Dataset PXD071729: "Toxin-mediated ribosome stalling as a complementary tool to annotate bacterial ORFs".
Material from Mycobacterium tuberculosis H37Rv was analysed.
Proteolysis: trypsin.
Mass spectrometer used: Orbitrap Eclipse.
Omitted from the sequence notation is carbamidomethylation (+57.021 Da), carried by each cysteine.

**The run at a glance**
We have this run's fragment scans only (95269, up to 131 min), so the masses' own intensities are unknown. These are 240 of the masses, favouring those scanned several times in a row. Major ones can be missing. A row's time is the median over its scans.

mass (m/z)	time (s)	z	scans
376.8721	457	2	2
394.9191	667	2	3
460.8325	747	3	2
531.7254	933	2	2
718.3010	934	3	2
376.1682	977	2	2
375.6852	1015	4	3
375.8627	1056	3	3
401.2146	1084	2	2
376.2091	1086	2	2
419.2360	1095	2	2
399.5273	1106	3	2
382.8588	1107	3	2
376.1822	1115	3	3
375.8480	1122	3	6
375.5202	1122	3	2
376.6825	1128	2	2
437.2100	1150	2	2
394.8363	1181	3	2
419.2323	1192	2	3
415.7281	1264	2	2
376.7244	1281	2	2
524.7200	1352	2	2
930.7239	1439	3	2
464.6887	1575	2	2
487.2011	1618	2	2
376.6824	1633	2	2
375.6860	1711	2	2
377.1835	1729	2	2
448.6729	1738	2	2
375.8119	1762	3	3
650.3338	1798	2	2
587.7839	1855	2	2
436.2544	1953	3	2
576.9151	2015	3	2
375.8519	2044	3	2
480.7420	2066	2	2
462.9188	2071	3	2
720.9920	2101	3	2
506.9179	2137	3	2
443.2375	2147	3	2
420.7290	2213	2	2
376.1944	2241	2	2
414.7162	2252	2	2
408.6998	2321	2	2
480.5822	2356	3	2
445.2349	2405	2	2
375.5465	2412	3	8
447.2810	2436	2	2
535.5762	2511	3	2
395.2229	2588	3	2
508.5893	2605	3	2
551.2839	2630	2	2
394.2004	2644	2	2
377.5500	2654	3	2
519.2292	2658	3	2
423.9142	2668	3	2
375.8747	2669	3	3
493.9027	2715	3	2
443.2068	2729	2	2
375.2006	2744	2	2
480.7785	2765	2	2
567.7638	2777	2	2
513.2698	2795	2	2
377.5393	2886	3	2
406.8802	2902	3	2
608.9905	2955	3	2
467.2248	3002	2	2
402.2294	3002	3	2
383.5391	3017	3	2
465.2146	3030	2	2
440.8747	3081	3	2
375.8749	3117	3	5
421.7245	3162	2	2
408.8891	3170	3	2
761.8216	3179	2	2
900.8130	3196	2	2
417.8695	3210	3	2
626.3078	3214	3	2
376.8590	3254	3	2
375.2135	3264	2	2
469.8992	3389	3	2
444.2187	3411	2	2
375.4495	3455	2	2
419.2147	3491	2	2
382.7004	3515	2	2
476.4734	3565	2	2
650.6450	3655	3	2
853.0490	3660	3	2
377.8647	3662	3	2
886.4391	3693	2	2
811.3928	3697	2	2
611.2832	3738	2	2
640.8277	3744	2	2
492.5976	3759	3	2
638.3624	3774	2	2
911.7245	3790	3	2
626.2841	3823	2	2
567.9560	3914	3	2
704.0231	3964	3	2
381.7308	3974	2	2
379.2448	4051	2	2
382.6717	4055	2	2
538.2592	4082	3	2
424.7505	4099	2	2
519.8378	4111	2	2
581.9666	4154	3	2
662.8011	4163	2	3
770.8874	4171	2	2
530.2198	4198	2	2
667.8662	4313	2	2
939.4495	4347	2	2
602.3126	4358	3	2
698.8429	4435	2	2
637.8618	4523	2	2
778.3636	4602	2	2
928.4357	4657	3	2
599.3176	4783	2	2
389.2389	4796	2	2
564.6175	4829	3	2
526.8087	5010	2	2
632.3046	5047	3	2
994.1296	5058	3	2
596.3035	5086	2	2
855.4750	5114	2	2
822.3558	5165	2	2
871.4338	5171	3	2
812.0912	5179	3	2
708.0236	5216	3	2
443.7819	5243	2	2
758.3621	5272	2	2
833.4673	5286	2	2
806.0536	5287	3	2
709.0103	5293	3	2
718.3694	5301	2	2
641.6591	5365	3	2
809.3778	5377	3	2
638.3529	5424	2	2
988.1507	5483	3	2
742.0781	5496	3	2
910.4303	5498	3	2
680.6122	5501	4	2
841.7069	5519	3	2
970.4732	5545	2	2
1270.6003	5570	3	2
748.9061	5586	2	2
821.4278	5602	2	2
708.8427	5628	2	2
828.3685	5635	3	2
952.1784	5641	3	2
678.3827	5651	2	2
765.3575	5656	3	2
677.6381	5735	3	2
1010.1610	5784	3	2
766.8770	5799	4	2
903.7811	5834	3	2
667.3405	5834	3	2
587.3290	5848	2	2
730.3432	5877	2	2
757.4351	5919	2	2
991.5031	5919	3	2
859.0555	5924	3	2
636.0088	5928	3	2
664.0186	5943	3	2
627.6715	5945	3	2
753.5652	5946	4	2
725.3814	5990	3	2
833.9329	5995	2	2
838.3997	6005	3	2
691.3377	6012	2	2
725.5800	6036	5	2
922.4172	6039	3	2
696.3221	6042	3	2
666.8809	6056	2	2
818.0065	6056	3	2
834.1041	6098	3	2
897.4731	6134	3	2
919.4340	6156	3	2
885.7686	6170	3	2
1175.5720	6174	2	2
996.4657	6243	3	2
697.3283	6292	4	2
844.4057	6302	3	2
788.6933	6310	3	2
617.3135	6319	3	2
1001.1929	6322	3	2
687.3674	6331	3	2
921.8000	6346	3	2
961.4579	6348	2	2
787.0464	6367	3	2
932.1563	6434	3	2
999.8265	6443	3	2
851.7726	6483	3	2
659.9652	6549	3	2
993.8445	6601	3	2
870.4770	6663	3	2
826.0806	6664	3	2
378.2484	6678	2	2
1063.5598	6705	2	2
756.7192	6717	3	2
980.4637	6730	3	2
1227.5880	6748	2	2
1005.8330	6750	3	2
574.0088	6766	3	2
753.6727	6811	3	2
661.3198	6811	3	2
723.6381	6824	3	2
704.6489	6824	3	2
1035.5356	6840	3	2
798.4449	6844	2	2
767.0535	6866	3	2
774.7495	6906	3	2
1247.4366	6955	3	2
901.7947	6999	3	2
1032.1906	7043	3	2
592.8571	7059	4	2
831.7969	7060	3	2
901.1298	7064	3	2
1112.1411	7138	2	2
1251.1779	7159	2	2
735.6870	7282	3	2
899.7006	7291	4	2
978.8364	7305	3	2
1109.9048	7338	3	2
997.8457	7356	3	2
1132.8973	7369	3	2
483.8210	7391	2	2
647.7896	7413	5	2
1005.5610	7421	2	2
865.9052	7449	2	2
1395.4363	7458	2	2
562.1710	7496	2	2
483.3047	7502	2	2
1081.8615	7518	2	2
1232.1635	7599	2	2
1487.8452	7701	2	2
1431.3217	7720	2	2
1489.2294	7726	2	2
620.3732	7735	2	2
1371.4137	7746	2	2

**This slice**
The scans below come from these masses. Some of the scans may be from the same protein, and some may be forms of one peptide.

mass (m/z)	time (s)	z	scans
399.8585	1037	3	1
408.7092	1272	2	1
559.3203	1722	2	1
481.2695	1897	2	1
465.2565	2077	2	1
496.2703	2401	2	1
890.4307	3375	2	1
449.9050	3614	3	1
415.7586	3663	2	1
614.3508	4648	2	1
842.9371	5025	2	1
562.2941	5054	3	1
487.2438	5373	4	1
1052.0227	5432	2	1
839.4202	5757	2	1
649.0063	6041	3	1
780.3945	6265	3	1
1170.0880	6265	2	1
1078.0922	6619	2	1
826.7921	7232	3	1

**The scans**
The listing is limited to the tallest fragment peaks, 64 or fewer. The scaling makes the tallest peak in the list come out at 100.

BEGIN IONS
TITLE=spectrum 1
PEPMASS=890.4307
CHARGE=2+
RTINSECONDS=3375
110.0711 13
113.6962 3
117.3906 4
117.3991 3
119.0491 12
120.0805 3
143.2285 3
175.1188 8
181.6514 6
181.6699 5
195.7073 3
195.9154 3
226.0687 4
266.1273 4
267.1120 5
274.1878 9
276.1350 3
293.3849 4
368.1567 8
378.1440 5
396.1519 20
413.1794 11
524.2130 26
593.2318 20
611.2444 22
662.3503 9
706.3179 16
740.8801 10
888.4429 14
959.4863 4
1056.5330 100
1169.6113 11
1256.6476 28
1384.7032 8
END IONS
What it could be:
1. [+42.0106]-SEHQSLPAPEASTEVR - secure, 99%
From: Myo-inositol-1-phosphate synthase (ino1, A0A0U0QZL1)
Assignments:
175.1188  y(1)
274.1878  y(2)
662.3503  y(6)
888.4429  y(8)
959.4863  y(9)
1056.5330  y(10)
1169.6113  y(11)
1256.6476  y(12)
1384.7032  y(13)
396.1519  b(3)
524.2130  b(4)
611.2444  b(5)
378.1440  b(3)-H2O
593.2318  b(5)-H2O
706.3179  b(6)-H2O
368.1567  a(3)
266.1273  int. HQ
110.0711  H immonium

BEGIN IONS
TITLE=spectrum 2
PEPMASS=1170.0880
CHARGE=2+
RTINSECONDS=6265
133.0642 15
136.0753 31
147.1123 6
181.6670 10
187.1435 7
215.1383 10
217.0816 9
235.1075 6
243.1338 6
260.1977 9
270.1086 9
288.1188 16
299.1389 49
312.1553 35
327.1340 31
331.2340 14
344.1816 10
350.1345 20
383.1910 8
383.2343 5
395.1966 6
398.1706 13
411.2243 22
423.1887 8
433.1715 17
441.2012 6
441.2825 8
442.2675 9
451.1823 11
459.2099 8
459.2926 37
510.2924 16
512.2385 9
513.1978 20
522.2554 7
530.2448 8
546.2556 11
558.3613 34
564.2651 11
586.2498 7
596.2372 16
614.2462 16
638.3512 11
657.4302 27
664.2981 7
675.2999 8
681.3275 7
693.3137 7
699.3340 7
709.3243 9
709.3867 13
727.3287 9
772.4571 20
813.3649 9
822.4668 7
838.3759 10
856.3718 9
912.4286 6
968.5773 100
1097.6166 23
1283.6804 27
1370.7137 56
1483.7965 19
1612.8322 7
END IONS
What it could be:
1. YYADTIELSDAEPVDVVQALK - secure, 99%
From: Myo-inositol-1-phosphate synthase (ino1, A0A0U0QZL1)
Assignments:
147.1123  y(1)
260.1977  y(2)
331.2340  y(3)
459.2926  y(4)
558.3613  y(5)
657.4302  y(6)
772.4571  y(7)
968.5773  y(9)
1097.6166  y(10)
1283.6804  y(12)
1370.7137  y(13)
1483.7965  y(14)
1612.8322  y(15)
327.1340  b(2)
398.1706  b(3)
513.1978  b(4)
614.2462  b(5)
727.3287  b(6)
856.3718  b(7)
441.2825  y(4)-H2O
442.2675  y(4)-NH3
596.2372  b(5)-H2O
709.3243  b(6)-H2O
299.1389  a(2)
586.2498  a(5)
699.3340  a(6)
187.1435  int. TI-CO
215.1383  int. TI
217.0816  int. DT
235.1075  int. YA
243.1338  int. IE
270.1086  int. ADT-H2O
288.1188  int. ADT
312.1553  int. PVD
344.1816  int. TIE
350.1345  int. YAD
411.2243  int. PVDV
441.2012  int. EPVD
451.1823  int. YADT
459.2099  int. DTIE
510.2924  int. PVDVV
638.3512  int. PVDVVQ
136.0753  Y immonium

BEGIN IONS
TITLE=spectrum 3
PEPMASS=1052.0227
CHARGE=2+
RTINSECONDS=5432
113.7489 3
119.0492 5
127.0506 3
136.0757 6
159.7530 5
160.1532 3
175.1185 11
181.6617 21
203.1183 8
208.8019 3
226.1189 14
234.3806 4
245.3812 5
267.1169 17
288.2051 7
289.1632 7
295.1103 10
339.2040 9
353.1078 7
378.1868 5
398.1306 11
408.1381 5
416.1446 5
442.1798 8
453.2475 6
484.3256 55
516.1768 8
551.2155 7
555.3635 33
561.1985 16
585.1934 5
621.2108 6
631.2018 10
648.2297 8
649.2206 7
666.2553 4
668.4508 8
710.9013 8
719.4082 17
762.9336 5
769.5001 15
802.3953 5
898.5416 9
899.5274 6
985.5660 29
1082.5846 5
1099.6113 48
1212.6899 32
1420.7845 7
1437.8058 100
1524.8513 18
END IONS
What it could be:
1. EDGNYSPQLNSETLAPVLR - secure, 99%
From: Myo-inositol-1-phosphate synthase (ino1, A0A0U0QZL1)
Assignments:
175.1185  y(1)
288.2051  y(2)
484.3256  y(4)
555.3635  y(5)
668.4508  y(6)
769.5001  y(7)
898.5416  y(8)
985.5660  y(9)
1099.6113  y(10)
1212.6899  y(11)
1437.8058  y(13)
719.4082  y(13) 2+
1524.8513  y(14)
762.9336  y(14) 2+
416.1446  b(4)
1082.5846  y(10)-NH3
1420.7845  y(13)-NH3
710.9013  y(13)-NH3 2+
398.1306  b(4)-H2O
561.1985  b(5)-H2O
648.2297  b(6)-H2O
649.2206  b(6)-NH3
226.1189  int. PQ
339.2040  int. PQL
453.2475  int. PQLN
136.0757  Y immonium

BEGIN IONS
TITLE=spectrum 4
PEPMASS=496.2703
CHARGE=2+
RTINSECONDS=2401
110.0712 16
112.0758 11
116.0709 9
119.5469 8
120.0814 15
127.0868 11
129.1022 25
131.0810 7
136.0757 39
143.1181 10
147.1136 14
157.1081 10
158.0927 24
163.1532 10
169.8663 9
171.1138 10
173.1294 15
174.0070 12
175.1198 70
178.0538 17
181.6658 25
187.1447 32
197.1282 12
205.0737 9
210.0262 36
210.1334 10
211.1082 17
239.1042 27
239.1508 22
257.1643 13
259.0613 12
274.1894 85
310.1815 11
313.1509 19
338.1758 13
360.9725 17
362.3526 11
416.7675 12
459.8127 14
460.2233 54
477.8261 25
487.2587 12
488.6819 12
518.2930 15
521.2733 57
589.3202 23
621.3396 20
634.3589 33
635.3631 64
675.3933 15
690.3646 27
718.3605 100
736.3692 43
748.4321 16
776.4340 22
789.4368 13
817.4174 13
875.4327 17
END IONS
What it could be:
1. VRDFAEVR - probable, 95%
From: Holliday junction branch migration complex subunit RuvB (ruvB, P9WGW1)
Assignments:
175.1198  y(1)
274.1894  y(2)
621.3396  y(5)
736.3692  y(6)
589.3202  b(5)
718.3605  b(6)
817.4174  b(7)
157.1081  y(1)-H2O
158.0927  y(1)-NH3
257.1643  y(2)-NH3
875.4327  y(7)-NH3
239.1508  b(2)-NH3
690.3646  a(6)
789.4368  a(7)
487.2587  p-H2O 2+
120.0814  F immonium

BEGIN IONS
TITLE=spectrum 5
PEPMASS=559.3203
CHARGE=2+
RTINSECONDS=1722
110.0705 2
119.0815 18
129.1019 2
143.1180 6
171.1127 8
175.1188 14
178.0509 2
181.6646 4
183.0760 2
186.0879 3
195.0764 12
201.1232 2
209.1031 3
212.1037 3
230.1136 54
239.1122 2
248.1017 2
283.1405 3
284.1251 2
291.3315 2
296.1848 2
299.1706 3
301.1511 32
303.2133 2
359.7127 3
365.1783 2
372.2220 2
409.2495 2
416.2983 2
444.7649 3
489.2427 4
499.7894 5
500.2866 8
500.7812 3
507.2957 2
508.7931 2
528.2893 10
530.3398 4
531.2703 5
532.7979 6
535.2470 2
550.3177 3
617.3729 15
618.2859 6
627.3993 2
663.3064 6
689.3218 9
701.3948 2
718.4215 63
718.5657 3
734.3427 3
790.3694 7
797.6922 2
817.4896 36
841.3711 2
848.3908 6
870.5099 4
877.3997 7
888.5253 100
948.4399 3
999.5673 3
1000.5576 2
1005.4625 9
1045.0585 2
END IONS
What it could be:
1. TQAVTSNLKR - secure, 99%
From: Myo-inositol-1-phosphate synthase (ino1, A0A0U0QZL1)
Assignments:
175.1188  y(1)
303.2133  y(2)
416.2983  y(3)
530.3398  y(4)
617.3729  y(5)
718.4215  y(6)
359.7127  y(6) 2+
817.4896  y(7)
409.2495  y(7) 2+
888.5253  y(8)
444.7649  y(8) 2+
508.7931  y(9) 2+
230.1136  b(2)
301.1511  b(3)
701.3948  y(6)-NH3
870.5099  y(8)-H2O
999.5673  y(9)-NH3
499.7894  y(9)-H2O 2+
500.2866  y(9)-NH3 2+
212.1037  b(2)-H2O
283.1405  b(3)-H2O
284.1251  b(3)-NH3
550.3177  p-H2O 2+
201.1232  int. VT
299.1706  int. QAV
Probable second peptide in the scan: VAVNAGADSTGR/2 at m/z 559.28, with b(2) 171.1127, y(5) 535.2470, y(7) 663.3064, y(8) 734.3427, y(9) 848.3908

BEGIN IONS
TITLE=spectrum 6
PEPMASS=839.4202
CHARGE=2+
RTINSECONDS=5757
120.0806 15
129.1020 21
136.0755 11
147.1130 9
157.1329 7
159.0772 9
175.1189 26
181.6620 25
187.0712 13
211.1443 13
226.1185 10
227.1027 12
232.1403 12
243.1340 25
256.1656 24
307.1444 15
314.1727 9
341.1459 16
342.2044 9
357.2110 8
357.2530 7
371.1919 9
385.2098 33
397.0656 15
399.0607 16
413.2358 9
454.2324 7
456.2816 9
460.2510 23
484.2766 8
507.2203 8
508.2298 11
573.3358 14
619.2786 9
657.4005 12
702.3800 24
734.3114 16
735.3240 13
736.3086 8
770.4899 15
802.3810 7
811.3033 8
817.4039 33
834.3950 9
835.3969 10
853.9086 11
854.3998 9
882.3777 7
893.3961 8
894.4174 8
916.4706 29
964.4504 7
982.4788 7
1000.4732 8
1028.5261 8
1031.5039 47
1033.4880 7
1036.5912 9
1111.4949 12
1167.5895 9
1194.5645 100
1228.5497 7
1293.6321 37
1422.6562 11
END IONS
What it could be:
1. AALEVYDVDELGLDR - secure, 99%
From: Holliday junction branch migration complex subunit RuvB (ruvB, P9WGW1)
Assignments:
175.1189  y(1)
460.2510  y(4)
573.3358  y(5)
702.3800  y(6)
817.4039  y(7)
916.4706  y(8)
1031.5039  y(9)
1194.5645  y(10)
1293.6321  y(11)
256.1656  b(3)
385.2098  b(4)
484.2766  b(5)
357.2110  a(4)
456.2816  a(5)
243.1340  int. LE
314.1727  int. ALE
342.2044  int. LEV
136.0755  Y immonium

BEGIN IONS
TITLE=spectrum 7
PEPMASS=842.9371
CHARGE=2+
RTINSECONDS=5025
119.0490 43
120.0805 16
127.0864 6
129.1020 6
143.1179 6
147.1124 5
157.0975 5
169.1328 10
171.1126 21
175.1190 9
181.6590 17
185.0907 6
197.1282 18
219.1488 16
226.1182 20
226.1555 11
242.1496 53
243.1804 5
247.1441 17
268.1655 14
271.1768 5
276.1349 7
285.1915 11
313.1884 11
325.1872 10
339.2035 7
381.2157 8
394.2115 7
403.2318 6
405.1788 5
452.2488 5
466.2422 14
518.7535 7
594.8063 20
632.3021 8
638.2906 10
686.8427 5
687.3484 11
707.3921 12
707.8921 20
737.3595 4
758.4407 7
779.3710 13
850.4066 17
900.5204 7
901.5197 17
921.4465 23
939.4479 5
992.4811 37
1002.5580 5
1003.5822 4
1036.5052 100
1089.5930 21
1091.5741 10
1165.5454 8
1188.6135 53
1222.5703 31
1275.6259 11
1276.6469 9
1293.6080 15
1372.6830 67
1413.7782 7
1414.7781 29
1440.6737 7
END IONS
What it could be:
1. VAAAPSPVAAAFNDEVR - secure, 99%
From: Anti-sigma-K factor RskA (rskA, P9WGX5)
Assignments:
175.1190  y(1)
403.2318  y(3)
632.3021  y(5)
779.3710  y(6)
850.4066  y(7)
921.4465  y(8)
992.4811  y(9)
1188.6135  y(11)
594.8063  y(11) 2+
1275.6259  y(12)
1372.6830  y(13)
686.8427  y(13) 2+
171.1126  b(2)
242.1496  b(3)
313.1884  b(4)
143.1179  a(2)
285.1915  a(4)
268.1655  int. PVA
339.2035  int. PVAA
381.2157  int. PSPV
452.2488  int. PSPVA
120.0805  F immonium

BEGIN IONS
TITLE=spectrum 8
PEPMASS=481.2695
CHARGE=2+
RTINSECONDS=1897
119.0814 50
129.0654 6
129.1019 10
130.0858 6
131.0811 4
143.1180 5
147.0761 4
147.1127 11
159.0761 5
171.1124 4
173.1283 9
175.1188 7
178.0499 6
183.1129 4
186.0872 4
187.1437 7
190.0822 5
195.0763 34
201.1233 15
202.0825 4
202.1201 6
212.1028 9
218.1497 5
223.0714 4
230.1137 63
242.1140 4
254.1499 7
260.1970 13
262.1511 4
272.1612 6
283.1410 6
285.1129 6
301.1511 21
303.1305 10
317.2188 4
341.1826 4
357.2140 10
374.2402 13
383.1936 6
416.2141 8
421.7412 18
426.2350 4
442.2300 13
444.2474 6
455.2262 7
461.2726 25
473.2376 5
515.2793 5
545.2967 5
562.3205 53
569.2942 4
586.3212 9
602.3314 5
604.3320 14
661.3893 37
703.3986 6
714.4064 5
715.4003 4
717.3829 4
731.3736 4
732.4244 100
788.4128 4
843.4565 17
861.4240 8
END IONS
Compared with scan 5, the neutral mass is about 156.10 Da lighter. Shared peaks include that scan's b(2) and b(3). Moved by the same mass: scan 5's y(2) to 147.1127 (y(1) here), y(3) to 260.1970 (y(2) here), y(4) to 374.2402 (y(3) here), y(5) to 461.2726 (y(4) here), y(6) to 562.3205 (y(5) here).
What it could be:
1. TQAVTSNLK - secure, 99%
From: Myo-inositol-1-phosphate synthase (ino1, A0A0U0QZL1)
Assignments:
147.1127  y(1)
260.1970  y(2)
374.2402  y(3)
461.2726  y(4)
562.3205  y(5)
661.3893  y(6)
732.4244  y(7)
230.1137  b(2)
301.1511  b(3)
129.1019  y(1)-H2O
130.0858  y(1)-NH3
357.2140  y(3)-NH3
444.2474  y(4)-NH3
545.2967  y(5)-NH3
715.4003  y(7)-NH3
843.4565  y(8)-NH3
421.7412  y(8)-H2O 2+
212.1028  b(2)-H2O
283.1410  b(3)-H2O
383.1936  b(4)-NH3
202.1201  a(2)
143.1180  int. AV-CO
171.1124  int. AV
173.1283  int. VT-CO
183.1129  int. VT-H2O
201.1233  int. VT
202.0825  int. SN
254.1499  int. AVT-H2O
272.1612  int. AVT
303.1305  int. TSN
416.2141  int. TSNL

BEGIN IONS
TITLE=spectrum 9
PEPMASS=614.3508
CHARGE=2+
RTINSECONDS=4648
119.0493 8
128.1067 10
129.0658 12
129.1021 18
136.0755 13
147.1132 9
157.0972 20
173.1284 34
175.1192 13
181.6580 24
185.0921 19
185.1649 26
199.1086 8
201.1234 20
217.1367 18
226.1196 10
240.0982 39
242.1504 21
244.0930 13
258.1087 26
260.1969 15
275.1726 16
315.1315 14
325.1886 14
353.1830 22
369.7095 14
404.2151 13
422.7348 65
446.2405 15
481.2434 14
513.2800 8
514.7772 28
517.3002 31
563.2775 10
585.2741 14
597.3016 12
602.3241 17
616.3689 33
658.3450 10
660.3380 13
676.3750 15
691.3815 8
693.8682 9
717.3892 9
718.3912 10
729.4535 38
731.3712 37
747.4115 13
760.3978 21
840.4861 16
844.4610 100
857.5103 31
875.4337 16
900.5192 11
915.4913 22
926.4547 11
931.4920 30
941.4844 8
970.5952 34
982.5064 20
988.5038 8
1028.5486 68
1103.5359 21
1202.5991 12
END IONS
What it could be:
1. EQLQLVIEGAK - secure, 99%
From: Holliday junction branch migration complex subunit RuvB (ruvB, P9WGW1)
Assignments:
147.1132  y(1)
275.1726  y(3)
404.2151  y(4)
517.3002  y(5)
616.3689  y(6)
729.4535  y(7)
857.5103  y(8)
970.5952  y(9)
258.1087  b(2)
129.1021  y(1)-H2O
201.1234  y(2)-NH3
840.4861  y(8)-NH3
240.0982  b(2)-H2O
353.1830  b(3)-H2O
481.2434  b(4)-H2O
Probable second peptide in the scan: LVDQALVDLDGTPDKSR/3 at m/z 614.66, with y(1) 175.1192, y(5) 602.3241, y(7) 760.3978, y(9) 988.5038, y(10) 1103.5359, y(11) 1202.5991

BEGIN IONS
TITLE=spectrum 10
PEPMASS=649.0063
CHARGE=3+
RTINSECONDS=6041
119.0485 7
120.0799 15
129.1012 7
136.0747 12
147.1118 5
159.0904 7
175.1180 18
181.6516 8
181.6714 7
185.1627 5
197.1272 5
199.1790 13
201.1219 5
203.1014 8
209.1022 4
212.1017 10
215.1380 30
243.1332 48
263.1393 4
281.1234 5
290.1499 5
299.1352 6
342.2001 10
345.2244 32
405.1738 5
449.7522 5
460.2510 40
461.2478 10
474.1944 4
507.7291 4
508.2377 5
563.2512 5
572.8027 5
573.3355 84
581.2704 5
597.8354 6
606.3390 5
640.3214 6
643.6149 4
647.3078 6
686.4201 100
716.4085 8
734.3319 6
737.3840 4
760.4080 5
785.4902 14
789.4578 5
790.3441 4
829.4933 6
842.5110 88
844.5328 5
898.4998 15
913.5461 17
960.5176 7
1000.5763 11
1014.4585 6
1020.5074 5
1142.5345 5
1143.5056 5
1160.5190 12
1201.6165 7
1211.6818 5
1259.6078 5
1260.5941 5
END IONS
What it could be:
1. LEVW[+3.9949]DSPNSAGVIIDAVR - probable, 85%
From: Myo-inositol-1-phosphate synthase (ino1, A0A0U0QZL1)
Assignments:
175.1180  y(1)
345.2244  y(3)
460.2510  y(4)
573.3355  y(5)
686.4201  y(6)
785.4902  y(7)
842.5110  y(8)
913.5461  y(9)
1000.5763  y(10)
1211.6818  y(12)
606.3390  y(12) 2+
243.1332  b(2)
342.2001  b(3)
647.3078  b(5)
734.3319  b(6)
1160.5190  b(11)
1259.6078  b(12)
597.8354  y(12)-NH3 2+
1014.4585  b(9)-H2O
1143.5056  b(11)-NH3
215.1380  a(2)
212.1017  int. PN
281.1234  int. SPN-H2O
290.1499  int. VW[+3.9949]
299.1352  int. SPN
405.1738  int. VW[+3.9949]D
159.0904  W immonium

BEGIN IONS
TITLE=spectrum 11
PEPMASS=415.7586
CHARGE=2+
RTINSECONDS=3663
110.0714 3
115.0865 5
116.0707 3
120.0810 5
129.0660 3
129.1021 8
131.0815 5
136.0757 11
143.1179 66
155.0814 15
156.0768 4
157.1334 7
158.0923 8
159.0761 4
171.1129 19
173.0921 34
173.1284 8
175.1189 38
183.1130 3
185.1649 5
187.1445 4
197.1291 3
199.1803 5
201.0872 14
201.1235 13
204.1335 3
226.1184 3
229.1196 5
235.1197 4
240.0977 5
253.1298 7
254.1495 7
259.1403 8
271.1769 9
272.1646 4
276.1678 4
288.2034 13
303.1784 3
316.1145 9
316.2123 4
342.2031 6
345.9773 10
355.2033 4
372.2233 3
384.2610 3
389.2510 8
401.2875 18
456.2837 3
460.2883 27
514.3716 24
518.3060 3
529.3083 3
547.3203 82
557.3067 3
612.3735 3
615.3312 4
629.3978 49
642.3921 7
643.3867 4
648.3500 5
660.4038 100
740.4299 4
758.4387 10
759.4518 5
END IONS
What it could be:
1. AVLSALTR - secure, 99%
From: Holliday junction branch migration complex subunit RuvB (ruvB, P9WGW1)
Assignments:
175.1189  y(1)
276.1678  y(2)
389.2510  y(3)
460.2883  y(4)
547.3203  y(5)
660.4038  y(6)
171.1129  b(2)
158.0923  y(1)-NH3
259.1403  y(2)-NH3
372.2233  y(3)-NH3
529.3083  y(5)-H2O
642.3921  y(6)-H2O
143.1179  a(2)
131.0815  int. SA-CO
159.0761  int. SA
173.1284  int. LS-CO
183.1130  int. LS-H2O
201.1235  int. LS
Probable second peptide in the scan: AEDLLIR/2 at m/z 415.24, with b(2) 201.0872, y(2) 288.2034, b(3) 316.1145, y(3) 401.2875, y(4) 514.3716, y(5) 629.3978, y(6) 758.4387

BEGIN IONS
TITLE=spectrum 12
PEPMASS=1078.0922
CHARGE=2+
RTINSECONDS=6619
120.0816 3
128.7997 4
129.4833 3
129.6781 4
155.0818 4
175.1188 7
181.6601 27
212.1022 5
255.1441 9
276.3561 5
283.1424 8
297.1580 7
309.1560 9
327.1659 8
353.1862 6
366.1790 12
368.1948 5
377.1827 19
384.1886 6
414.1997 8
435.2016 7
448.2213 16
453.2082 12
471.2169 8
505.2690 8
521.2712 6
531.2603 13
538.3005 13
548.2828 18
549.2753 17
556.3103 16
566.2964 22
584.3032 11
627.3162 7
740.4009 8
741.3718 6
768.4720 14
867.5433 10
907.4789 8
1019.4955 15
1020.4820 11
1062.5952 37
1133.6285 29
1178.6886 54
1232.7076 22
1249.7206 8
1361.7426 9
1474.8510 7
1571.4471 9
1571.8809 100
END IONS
What it could be:
1. GPGATSIPLEVAPFTLVGATTR - secure, 99%
From: Holliday junction branch migration complex subunit RuvB (ruvB, P9WGW1)
Assignments:
175.1188  y(1)
505.2690  y(5)
1062.5952  y(10)
1133.6285  y(11)
1232.7076  y(12)
1361.7426  y(13)
1571.8809  y(15)
155.0818  b(2)
212.1022  b(3)
283.1424  b(4)
384.1886  b(5)
471.2169  b(6)
584.3032  b(7)
366.1790  b(5)-H2O
453.2082  b(6)-H2O
566.2964  b(7)-H2O
255.1441  a(4)
556.3103  a(7)
327.1659  int. PGAT
414.1997  int. PGATS
120.0816  F immonium

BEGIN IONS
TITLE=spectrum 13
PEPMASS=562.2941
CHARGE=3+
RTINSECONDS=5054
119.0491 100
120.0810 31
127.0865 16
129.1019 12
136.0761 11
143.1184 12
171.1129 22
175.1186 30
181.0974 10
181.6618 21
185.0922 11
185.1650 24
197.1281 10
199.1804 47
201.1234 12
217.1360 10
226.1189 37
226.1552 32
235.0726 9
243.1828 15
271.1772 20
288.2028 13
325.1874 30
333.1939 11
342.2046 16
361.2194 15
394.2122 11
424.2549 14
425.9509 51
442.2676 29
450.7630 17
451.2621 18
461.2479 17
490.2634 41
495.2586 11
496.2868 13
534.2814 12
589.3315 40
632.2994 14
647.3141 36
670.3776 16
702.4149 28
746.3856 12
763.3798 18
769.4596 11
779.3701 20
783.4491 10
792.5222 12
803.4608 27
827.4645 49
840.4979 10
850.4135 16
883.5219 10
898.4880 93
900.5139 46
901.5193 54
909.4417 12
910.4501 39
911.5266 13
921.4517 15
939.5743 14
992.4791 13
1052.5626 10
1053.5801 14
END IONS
Same neutral mass as scan 7, in a different charge state and at about the same time. Recurring here: scan 7's b(2), y(1), y(5), y(6), y(7), y(8) and y(9).
What it could be:
1. VAAAPSPVAAAFNDEVR - probable, 90%
From: Anti-sigma-K factor RskA (rskA, P9WGX5)
Assignments:
175.1186  y(1)
632.2994  y(5)
779.3701  y(6)
850.4135  y(7)
921.4517  y(8)
992.4791  y(9)
171.1129  b(2)
1053.5801  b(12)
143.1184  a(2)
120.0810  F immonium

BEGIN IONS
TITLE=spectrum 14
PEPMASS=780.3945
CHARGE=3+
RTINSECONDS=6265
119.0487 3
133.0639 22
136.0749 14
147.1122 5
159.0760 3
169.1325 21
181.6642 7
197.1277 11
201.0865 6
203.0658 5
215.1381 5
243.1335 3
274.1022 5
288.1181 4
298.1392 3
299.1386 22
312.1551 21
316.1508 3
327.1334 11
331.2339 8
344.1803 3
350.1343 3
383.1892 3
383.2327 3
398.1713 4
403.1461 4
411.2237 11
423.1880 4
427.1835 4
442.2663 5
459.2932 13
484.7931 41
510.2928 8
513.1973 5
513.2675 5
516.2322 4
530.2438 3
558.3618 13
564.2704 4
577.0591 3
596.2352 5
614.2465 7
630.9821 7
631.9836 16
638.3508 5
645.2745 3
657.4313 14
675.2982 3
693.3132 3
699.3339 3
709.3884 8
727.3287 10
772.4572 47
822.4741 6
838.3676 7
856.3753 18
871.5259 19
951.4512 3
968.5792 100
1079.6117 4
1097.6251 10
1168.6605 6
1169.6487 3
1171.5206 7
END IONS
The same neutral mass as scan 2, at another charge and at about the same time. Recurring here: that scan's y(1), y(3), y(4), y(5), y(6), y(7), y(9) and y(10).
What it could be:
1. YYADTIELSDAEPVDVVQALK - secure, 99%
From: Myo-inositol-1-phosphate synthase (ino1, A0A0U0QZL1)
Assignments:
147.1122  y(1)
331.2339  y(3)
459.2932  y(4)
558.3618  y(5)
657.4313  y(6)
772.4572  y(7)
871.5259  y(8)
968.5792  y(9)
484.7931  y(9) 2+
1097.6251  y(10)
1168.6605  y(11)
327.1334  b(2)
398.1713  b(3)
513.1973  b(4)
614.2465  b(5)
727.3287  b(6)
856.3753  b(7)
1171.5206  b(10)
442.2663  y(4)-NH3
1079.6117  y(10)-H2O
596.2352  b(5)-H2O
838.3676  b(7)-H2O
951.4512  b(8)-H2O
299.1386  a(2)
699.3339  a(6)
169.1325  int. PV-CO
197.1277  int. PV
201.0865  int. AE
203.0658  int. SD
215.1381  int. TI
243.1335  int. IE
274.1022  int. SDA
288.1181  int. ADT
298.1392  int. AEP
312.1551  int. PVD
316.1508  int. LSD
344.1803  int. TIE
350.1343  int. YAD
403.1461  int. SDAE
411.2237  int. PVDV
510.2928  int. PVDVV
638.3508  int. PVDVVQ
136.0749  Y immonium

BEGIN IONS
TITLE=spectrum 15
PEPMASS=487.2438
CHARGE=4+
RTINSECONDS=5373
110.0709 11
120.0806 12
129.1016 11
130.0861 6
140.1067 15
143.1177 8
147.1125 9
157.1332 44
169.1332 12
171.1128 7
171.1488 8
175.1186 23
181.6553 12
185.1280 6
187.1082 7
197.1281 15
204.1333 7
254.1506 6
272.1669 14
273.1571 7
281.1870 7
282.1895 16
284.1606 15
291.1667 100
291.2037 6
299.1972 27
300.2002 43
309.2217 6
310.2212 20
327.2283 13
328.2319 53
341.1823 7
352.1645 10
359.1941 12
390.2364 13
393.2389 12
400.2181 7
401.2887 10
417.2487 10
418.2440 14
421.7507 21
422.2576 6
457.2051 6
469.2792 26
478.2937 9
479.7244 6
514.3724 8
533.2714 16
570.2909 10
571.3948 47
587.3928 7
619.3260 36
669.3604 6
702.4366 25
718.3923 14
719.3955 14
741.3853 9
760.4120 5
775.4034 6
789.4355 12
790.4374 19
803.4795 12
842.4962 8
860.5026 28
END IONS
What it could be:
1. DVHIGPSDHVGWLDDRK - probable, 90%
From: Myo-inositol-1-phosphate synthase (ino1, A0A0U0QZL1)
Assignments:
147.1125  y(1)
418.2440  y(3)
533.2714  y(4)
352.1645  b(3)
619.3260  b(6)
479.7244  b(9) 2+
129.1016  y(1)-H2O
130.0861  y(1)-NH3
187.1082  a(2)
110.0709  H immonium
Probable second peptide in the scan: IAEGAGAVAVMALER/3 at m/z 486.60, with y(1) 175.1186, b(2) 185.1280, y(3) 417.2487, b(7) 570.2909, b(8) 669.3604, y(6) 718.3923, y(7) 789.4355

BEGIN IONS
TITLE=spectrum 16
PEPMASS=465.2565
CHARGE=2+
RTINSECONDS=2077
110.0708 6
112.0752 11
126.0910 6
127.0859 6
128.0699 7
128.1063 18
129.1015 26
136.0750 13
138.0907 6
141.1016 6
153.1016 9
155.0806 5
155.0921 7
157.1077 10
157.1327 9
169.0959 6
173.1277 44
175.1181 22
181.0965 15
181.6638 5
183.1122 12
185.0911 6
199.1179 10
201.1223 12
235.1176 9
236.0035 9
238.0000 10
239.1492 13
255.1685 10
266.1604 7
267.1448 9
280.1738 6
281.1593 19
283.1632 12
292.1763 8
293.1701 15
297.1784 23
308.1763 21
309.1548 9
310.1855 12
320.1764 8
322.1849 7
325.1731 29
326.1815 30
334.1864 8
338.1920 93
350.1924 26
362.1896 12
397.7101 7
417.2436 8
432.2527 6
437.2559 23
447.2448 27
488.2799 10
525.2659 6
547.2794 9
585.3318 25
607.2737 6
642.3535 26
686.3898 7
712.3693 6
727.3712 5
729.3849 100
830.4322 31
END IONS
What it could be:
1. VTSGPALER - secure, 99%
From: Holliday junction branch migration complex subunit RuvB (ruvB, P9WGW1)
Assignments:
175.1181  y(1)
417.2436  y(3)
488.2799  y(4)
585.3318  y(5)
293.1701  y(5) 2+
642.3535  y(6)
729.3849  y(7)
830.4322  y(8)
201.1223  b(2)
157.1077  y(1)-H2O
183.1122  b(2)-H2O
173.1277  a(2)

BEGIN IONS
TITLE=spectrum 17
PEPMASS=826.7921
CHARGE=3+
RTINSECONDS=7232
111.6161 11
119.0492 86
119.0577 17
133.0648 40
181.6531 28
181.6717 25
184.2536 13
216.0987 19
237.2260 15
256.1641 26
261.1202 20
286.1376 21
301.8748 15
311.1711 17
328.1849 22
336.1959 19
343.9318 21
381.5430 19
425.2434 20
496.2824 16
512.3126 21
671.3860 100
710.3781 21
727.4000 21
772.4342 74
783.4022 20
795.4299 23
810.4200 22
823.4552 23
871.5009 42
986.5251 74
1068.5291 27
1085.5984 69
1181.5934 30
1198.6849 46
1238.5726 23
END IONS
What it could be:
1. LAAMAPDLVGELVLVDVTPSALQR - probable, 90%
From: Myo-inositol-1-phosphate synthase (ino1, A0A0U0QZL1)
Assignments:
671.3860  y(6)
336.1959  y(6) 2+
772.4342  y(7)
871.5009  y(8)
986.5251  y(9)
1085.5984  y(10)
1198.6849  y(11)
256.1641  b(3)
783.4022  b(8)
1068.5291  b(11)
286.1376  int. VGE
328.1849  int. DLV
425.2434  int. PDLV

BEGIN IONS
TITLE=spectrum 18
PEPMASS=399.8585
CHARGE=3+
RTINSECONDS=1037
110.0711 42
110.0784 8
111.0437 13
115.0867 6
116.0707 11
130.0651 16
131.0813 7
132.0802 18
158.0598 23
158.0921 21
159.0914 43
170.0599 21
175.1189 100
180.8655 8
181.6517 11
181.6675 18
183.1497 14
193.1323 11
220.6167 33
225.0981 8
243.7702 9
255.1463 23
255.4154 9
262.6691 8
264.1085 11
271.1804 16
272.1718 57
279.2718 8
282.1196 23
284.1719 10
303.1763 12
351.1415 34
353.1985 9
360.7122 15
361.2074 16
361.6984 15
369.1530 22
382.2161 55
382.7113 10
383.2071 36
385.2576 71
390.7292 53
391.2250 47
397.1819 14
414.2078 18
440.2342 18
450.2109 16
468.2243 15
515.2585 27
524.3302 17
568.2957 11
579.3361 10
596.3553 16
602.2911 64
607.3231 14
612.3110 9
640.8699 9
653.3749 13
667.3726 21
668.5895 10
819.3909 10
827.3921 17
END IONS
What it could be:
1. SGHSVQSDQPR - secure, 99%
From: Myo-inositol-1-phosphate synthase (ino1, A0A0U0QZL1)
Assignments:
175.1189  y(1)
272.1718  y(2)
515.2585  y(4)
602.2911  y(5)
282.1196  b(3)
369.1530  b(4)
468.2243  b(5)
158.0921  y(1)-NH3
255.1463  y(2)-NH3
383.2071  y(3)-NH3
264.1085  b(3)-H2O
351.1415  b(4)-H2O
450.2109  b(5)-H2O
110.0711  H immonium

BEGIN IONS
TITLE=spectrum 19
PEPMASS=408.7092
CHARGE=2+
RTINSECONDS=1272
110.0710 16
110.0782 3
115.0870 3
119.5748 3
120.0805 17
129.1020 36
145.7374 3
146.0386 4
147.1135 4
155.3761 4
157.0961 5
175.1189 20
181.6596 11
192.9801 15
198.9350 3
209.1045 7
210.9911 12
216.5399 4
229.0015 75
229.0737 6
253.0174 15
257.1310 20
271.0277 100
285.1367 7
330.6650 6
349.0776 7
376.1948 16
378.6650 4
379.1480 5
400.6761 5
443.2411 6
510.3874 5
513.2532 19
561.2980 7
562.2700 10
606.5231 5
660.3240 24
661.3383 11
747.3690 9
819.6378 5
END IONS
What it could be:
1. GVFHNSR - probable, 95%
From: Myo-inositol-1-phosphate synthase (ino1, A0A0U0QZL1)
Assignments:
175.1189  y(1)
376.1948  y(3)
513.2532  y(4)
257.1310  y(4) 2+
660.3240  y(5)
330.6650  y(5) 2+
157.0961  b(2)
129.1020  a(2)
110.0710  H immonium
120.0805  F immonium

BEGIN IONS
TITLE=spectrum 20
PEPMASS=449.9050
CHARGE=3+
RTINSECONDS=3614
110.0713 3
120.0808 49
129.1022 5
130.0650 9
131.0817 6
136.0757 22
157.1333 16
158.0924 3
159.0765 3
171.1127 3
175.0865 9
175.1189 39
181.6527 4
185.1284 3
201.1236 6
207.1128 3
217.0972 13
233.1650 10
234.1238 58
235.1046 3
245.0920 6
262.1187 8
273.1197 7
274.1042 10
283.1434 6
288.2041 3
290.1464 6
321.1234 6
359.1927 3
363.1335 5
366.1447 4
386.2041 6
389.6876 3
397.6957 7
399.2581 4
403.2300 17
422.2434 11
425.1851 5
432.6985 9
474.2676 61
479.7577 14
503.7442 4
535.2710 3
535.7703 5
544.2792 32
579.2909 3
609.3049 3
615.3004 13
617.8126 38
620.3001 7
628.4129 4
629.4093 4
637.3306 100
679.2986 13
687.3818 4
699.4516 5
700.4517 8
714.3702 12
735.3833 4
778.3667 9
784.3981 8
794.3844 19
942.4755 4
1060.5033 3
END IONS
What it could be:
1. LFEDRGVQLDR - secure, 99%
From: Myo-inositol-1-phosphate synthase (ino1, A0A0U0QZL1)
Assignments:
175.1189  y(1)
290.1464  y(2)
403.2300  y(3)
687.3818  y(6)
422.2434  y(7) 2+
479.7577  y(8) 2+
544.2792  y(9) 2+
617.8126  y(10) 2+
158.0924  y(1)-NH3
273.1197  y(2)-NH3
386.2041  y(3)-NH3
535.2710  y(9)-H2O 2+
535.7703  y(9)-NH3 2+
609.3049  y(10)-NH3 2+
233.1650  a(2)
120.0808  F immonium
Probable second peptide in the scan: NFYALDR/2 at m/z 449.72, with b(2) 262.1187, b(3) 425.1851, y(4) 474.2676, y(5) 637.3306, y(6) 784.3981

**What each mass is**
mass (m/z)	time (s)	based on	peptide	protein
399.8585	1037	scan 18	SGHSVQSDQPR	ino1
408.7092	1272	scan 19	GVFHNSR	ino1
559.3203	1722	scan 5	TQAVTSNLKR	ino1
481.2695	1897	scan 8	TQAVTSNLK	ino1
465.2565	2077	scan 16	VTSGPALER	ruvB
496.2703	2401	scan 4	VRDFAEVR	ruvB
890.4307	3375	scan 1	[+42.0106]-SEHQSLPAPEASTEVR	ino1
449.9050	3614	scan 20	LFEDRGVQLDR	ino1
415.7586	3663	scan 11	AVLSALTR	ruvB
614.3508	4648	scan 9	EQLQLVIEGAK	ruvB
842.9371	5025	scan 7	VAAAPSPVAAAFNDEVR	rskA
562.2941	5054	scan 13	VAAAPSPVAAAFNDEVR	rskA
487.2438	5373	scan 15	DVHIGPSDHVGWLDDRK	ino1
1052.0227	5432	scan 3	EDGNYSPQLNSETLAPVLR	ino1
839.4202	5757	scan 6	AALEVYDVDELGLDR	ruvB
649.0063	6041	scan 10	LEVW[+3.9949]DSPNSAGVIIDAVR	ino1
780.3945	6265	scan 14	YYADTIELSDAEPVDVVQALK	ino1
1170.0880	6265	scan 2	YYADTIELSDAEPVDVVQALK	ino1
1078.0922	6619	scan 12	GPGATSIPLEVAPFTLVGATTR	ruvB
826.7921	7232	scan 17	LAAMAPDLVGELVLVDVTPSALQR	ino1

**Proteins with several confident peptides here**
- Scans 1, 2, 3, 5, 8, 10, 14, 15, 17, 18, 19 and 20: 11 peptides of Myo-inositol-1-phosphate synthase (ino1, A0A0U0QZL1). These scans cover residues 2-17, 115-135, 214-224, 253-262, 268-284, 306-323, 485-503, 525-548, 594-600 and 669-679 of its 692 residues.
- Scans 4, 6, 9, 11, 12 and 16: 6 peptides of Holliday junction branch migration complex subunit RuvB (ruvB, P9WGW1). These scans cover residues 40-50, 86-94, 143-164, 231-238, 250-264 and 268-275 of its 344 residues.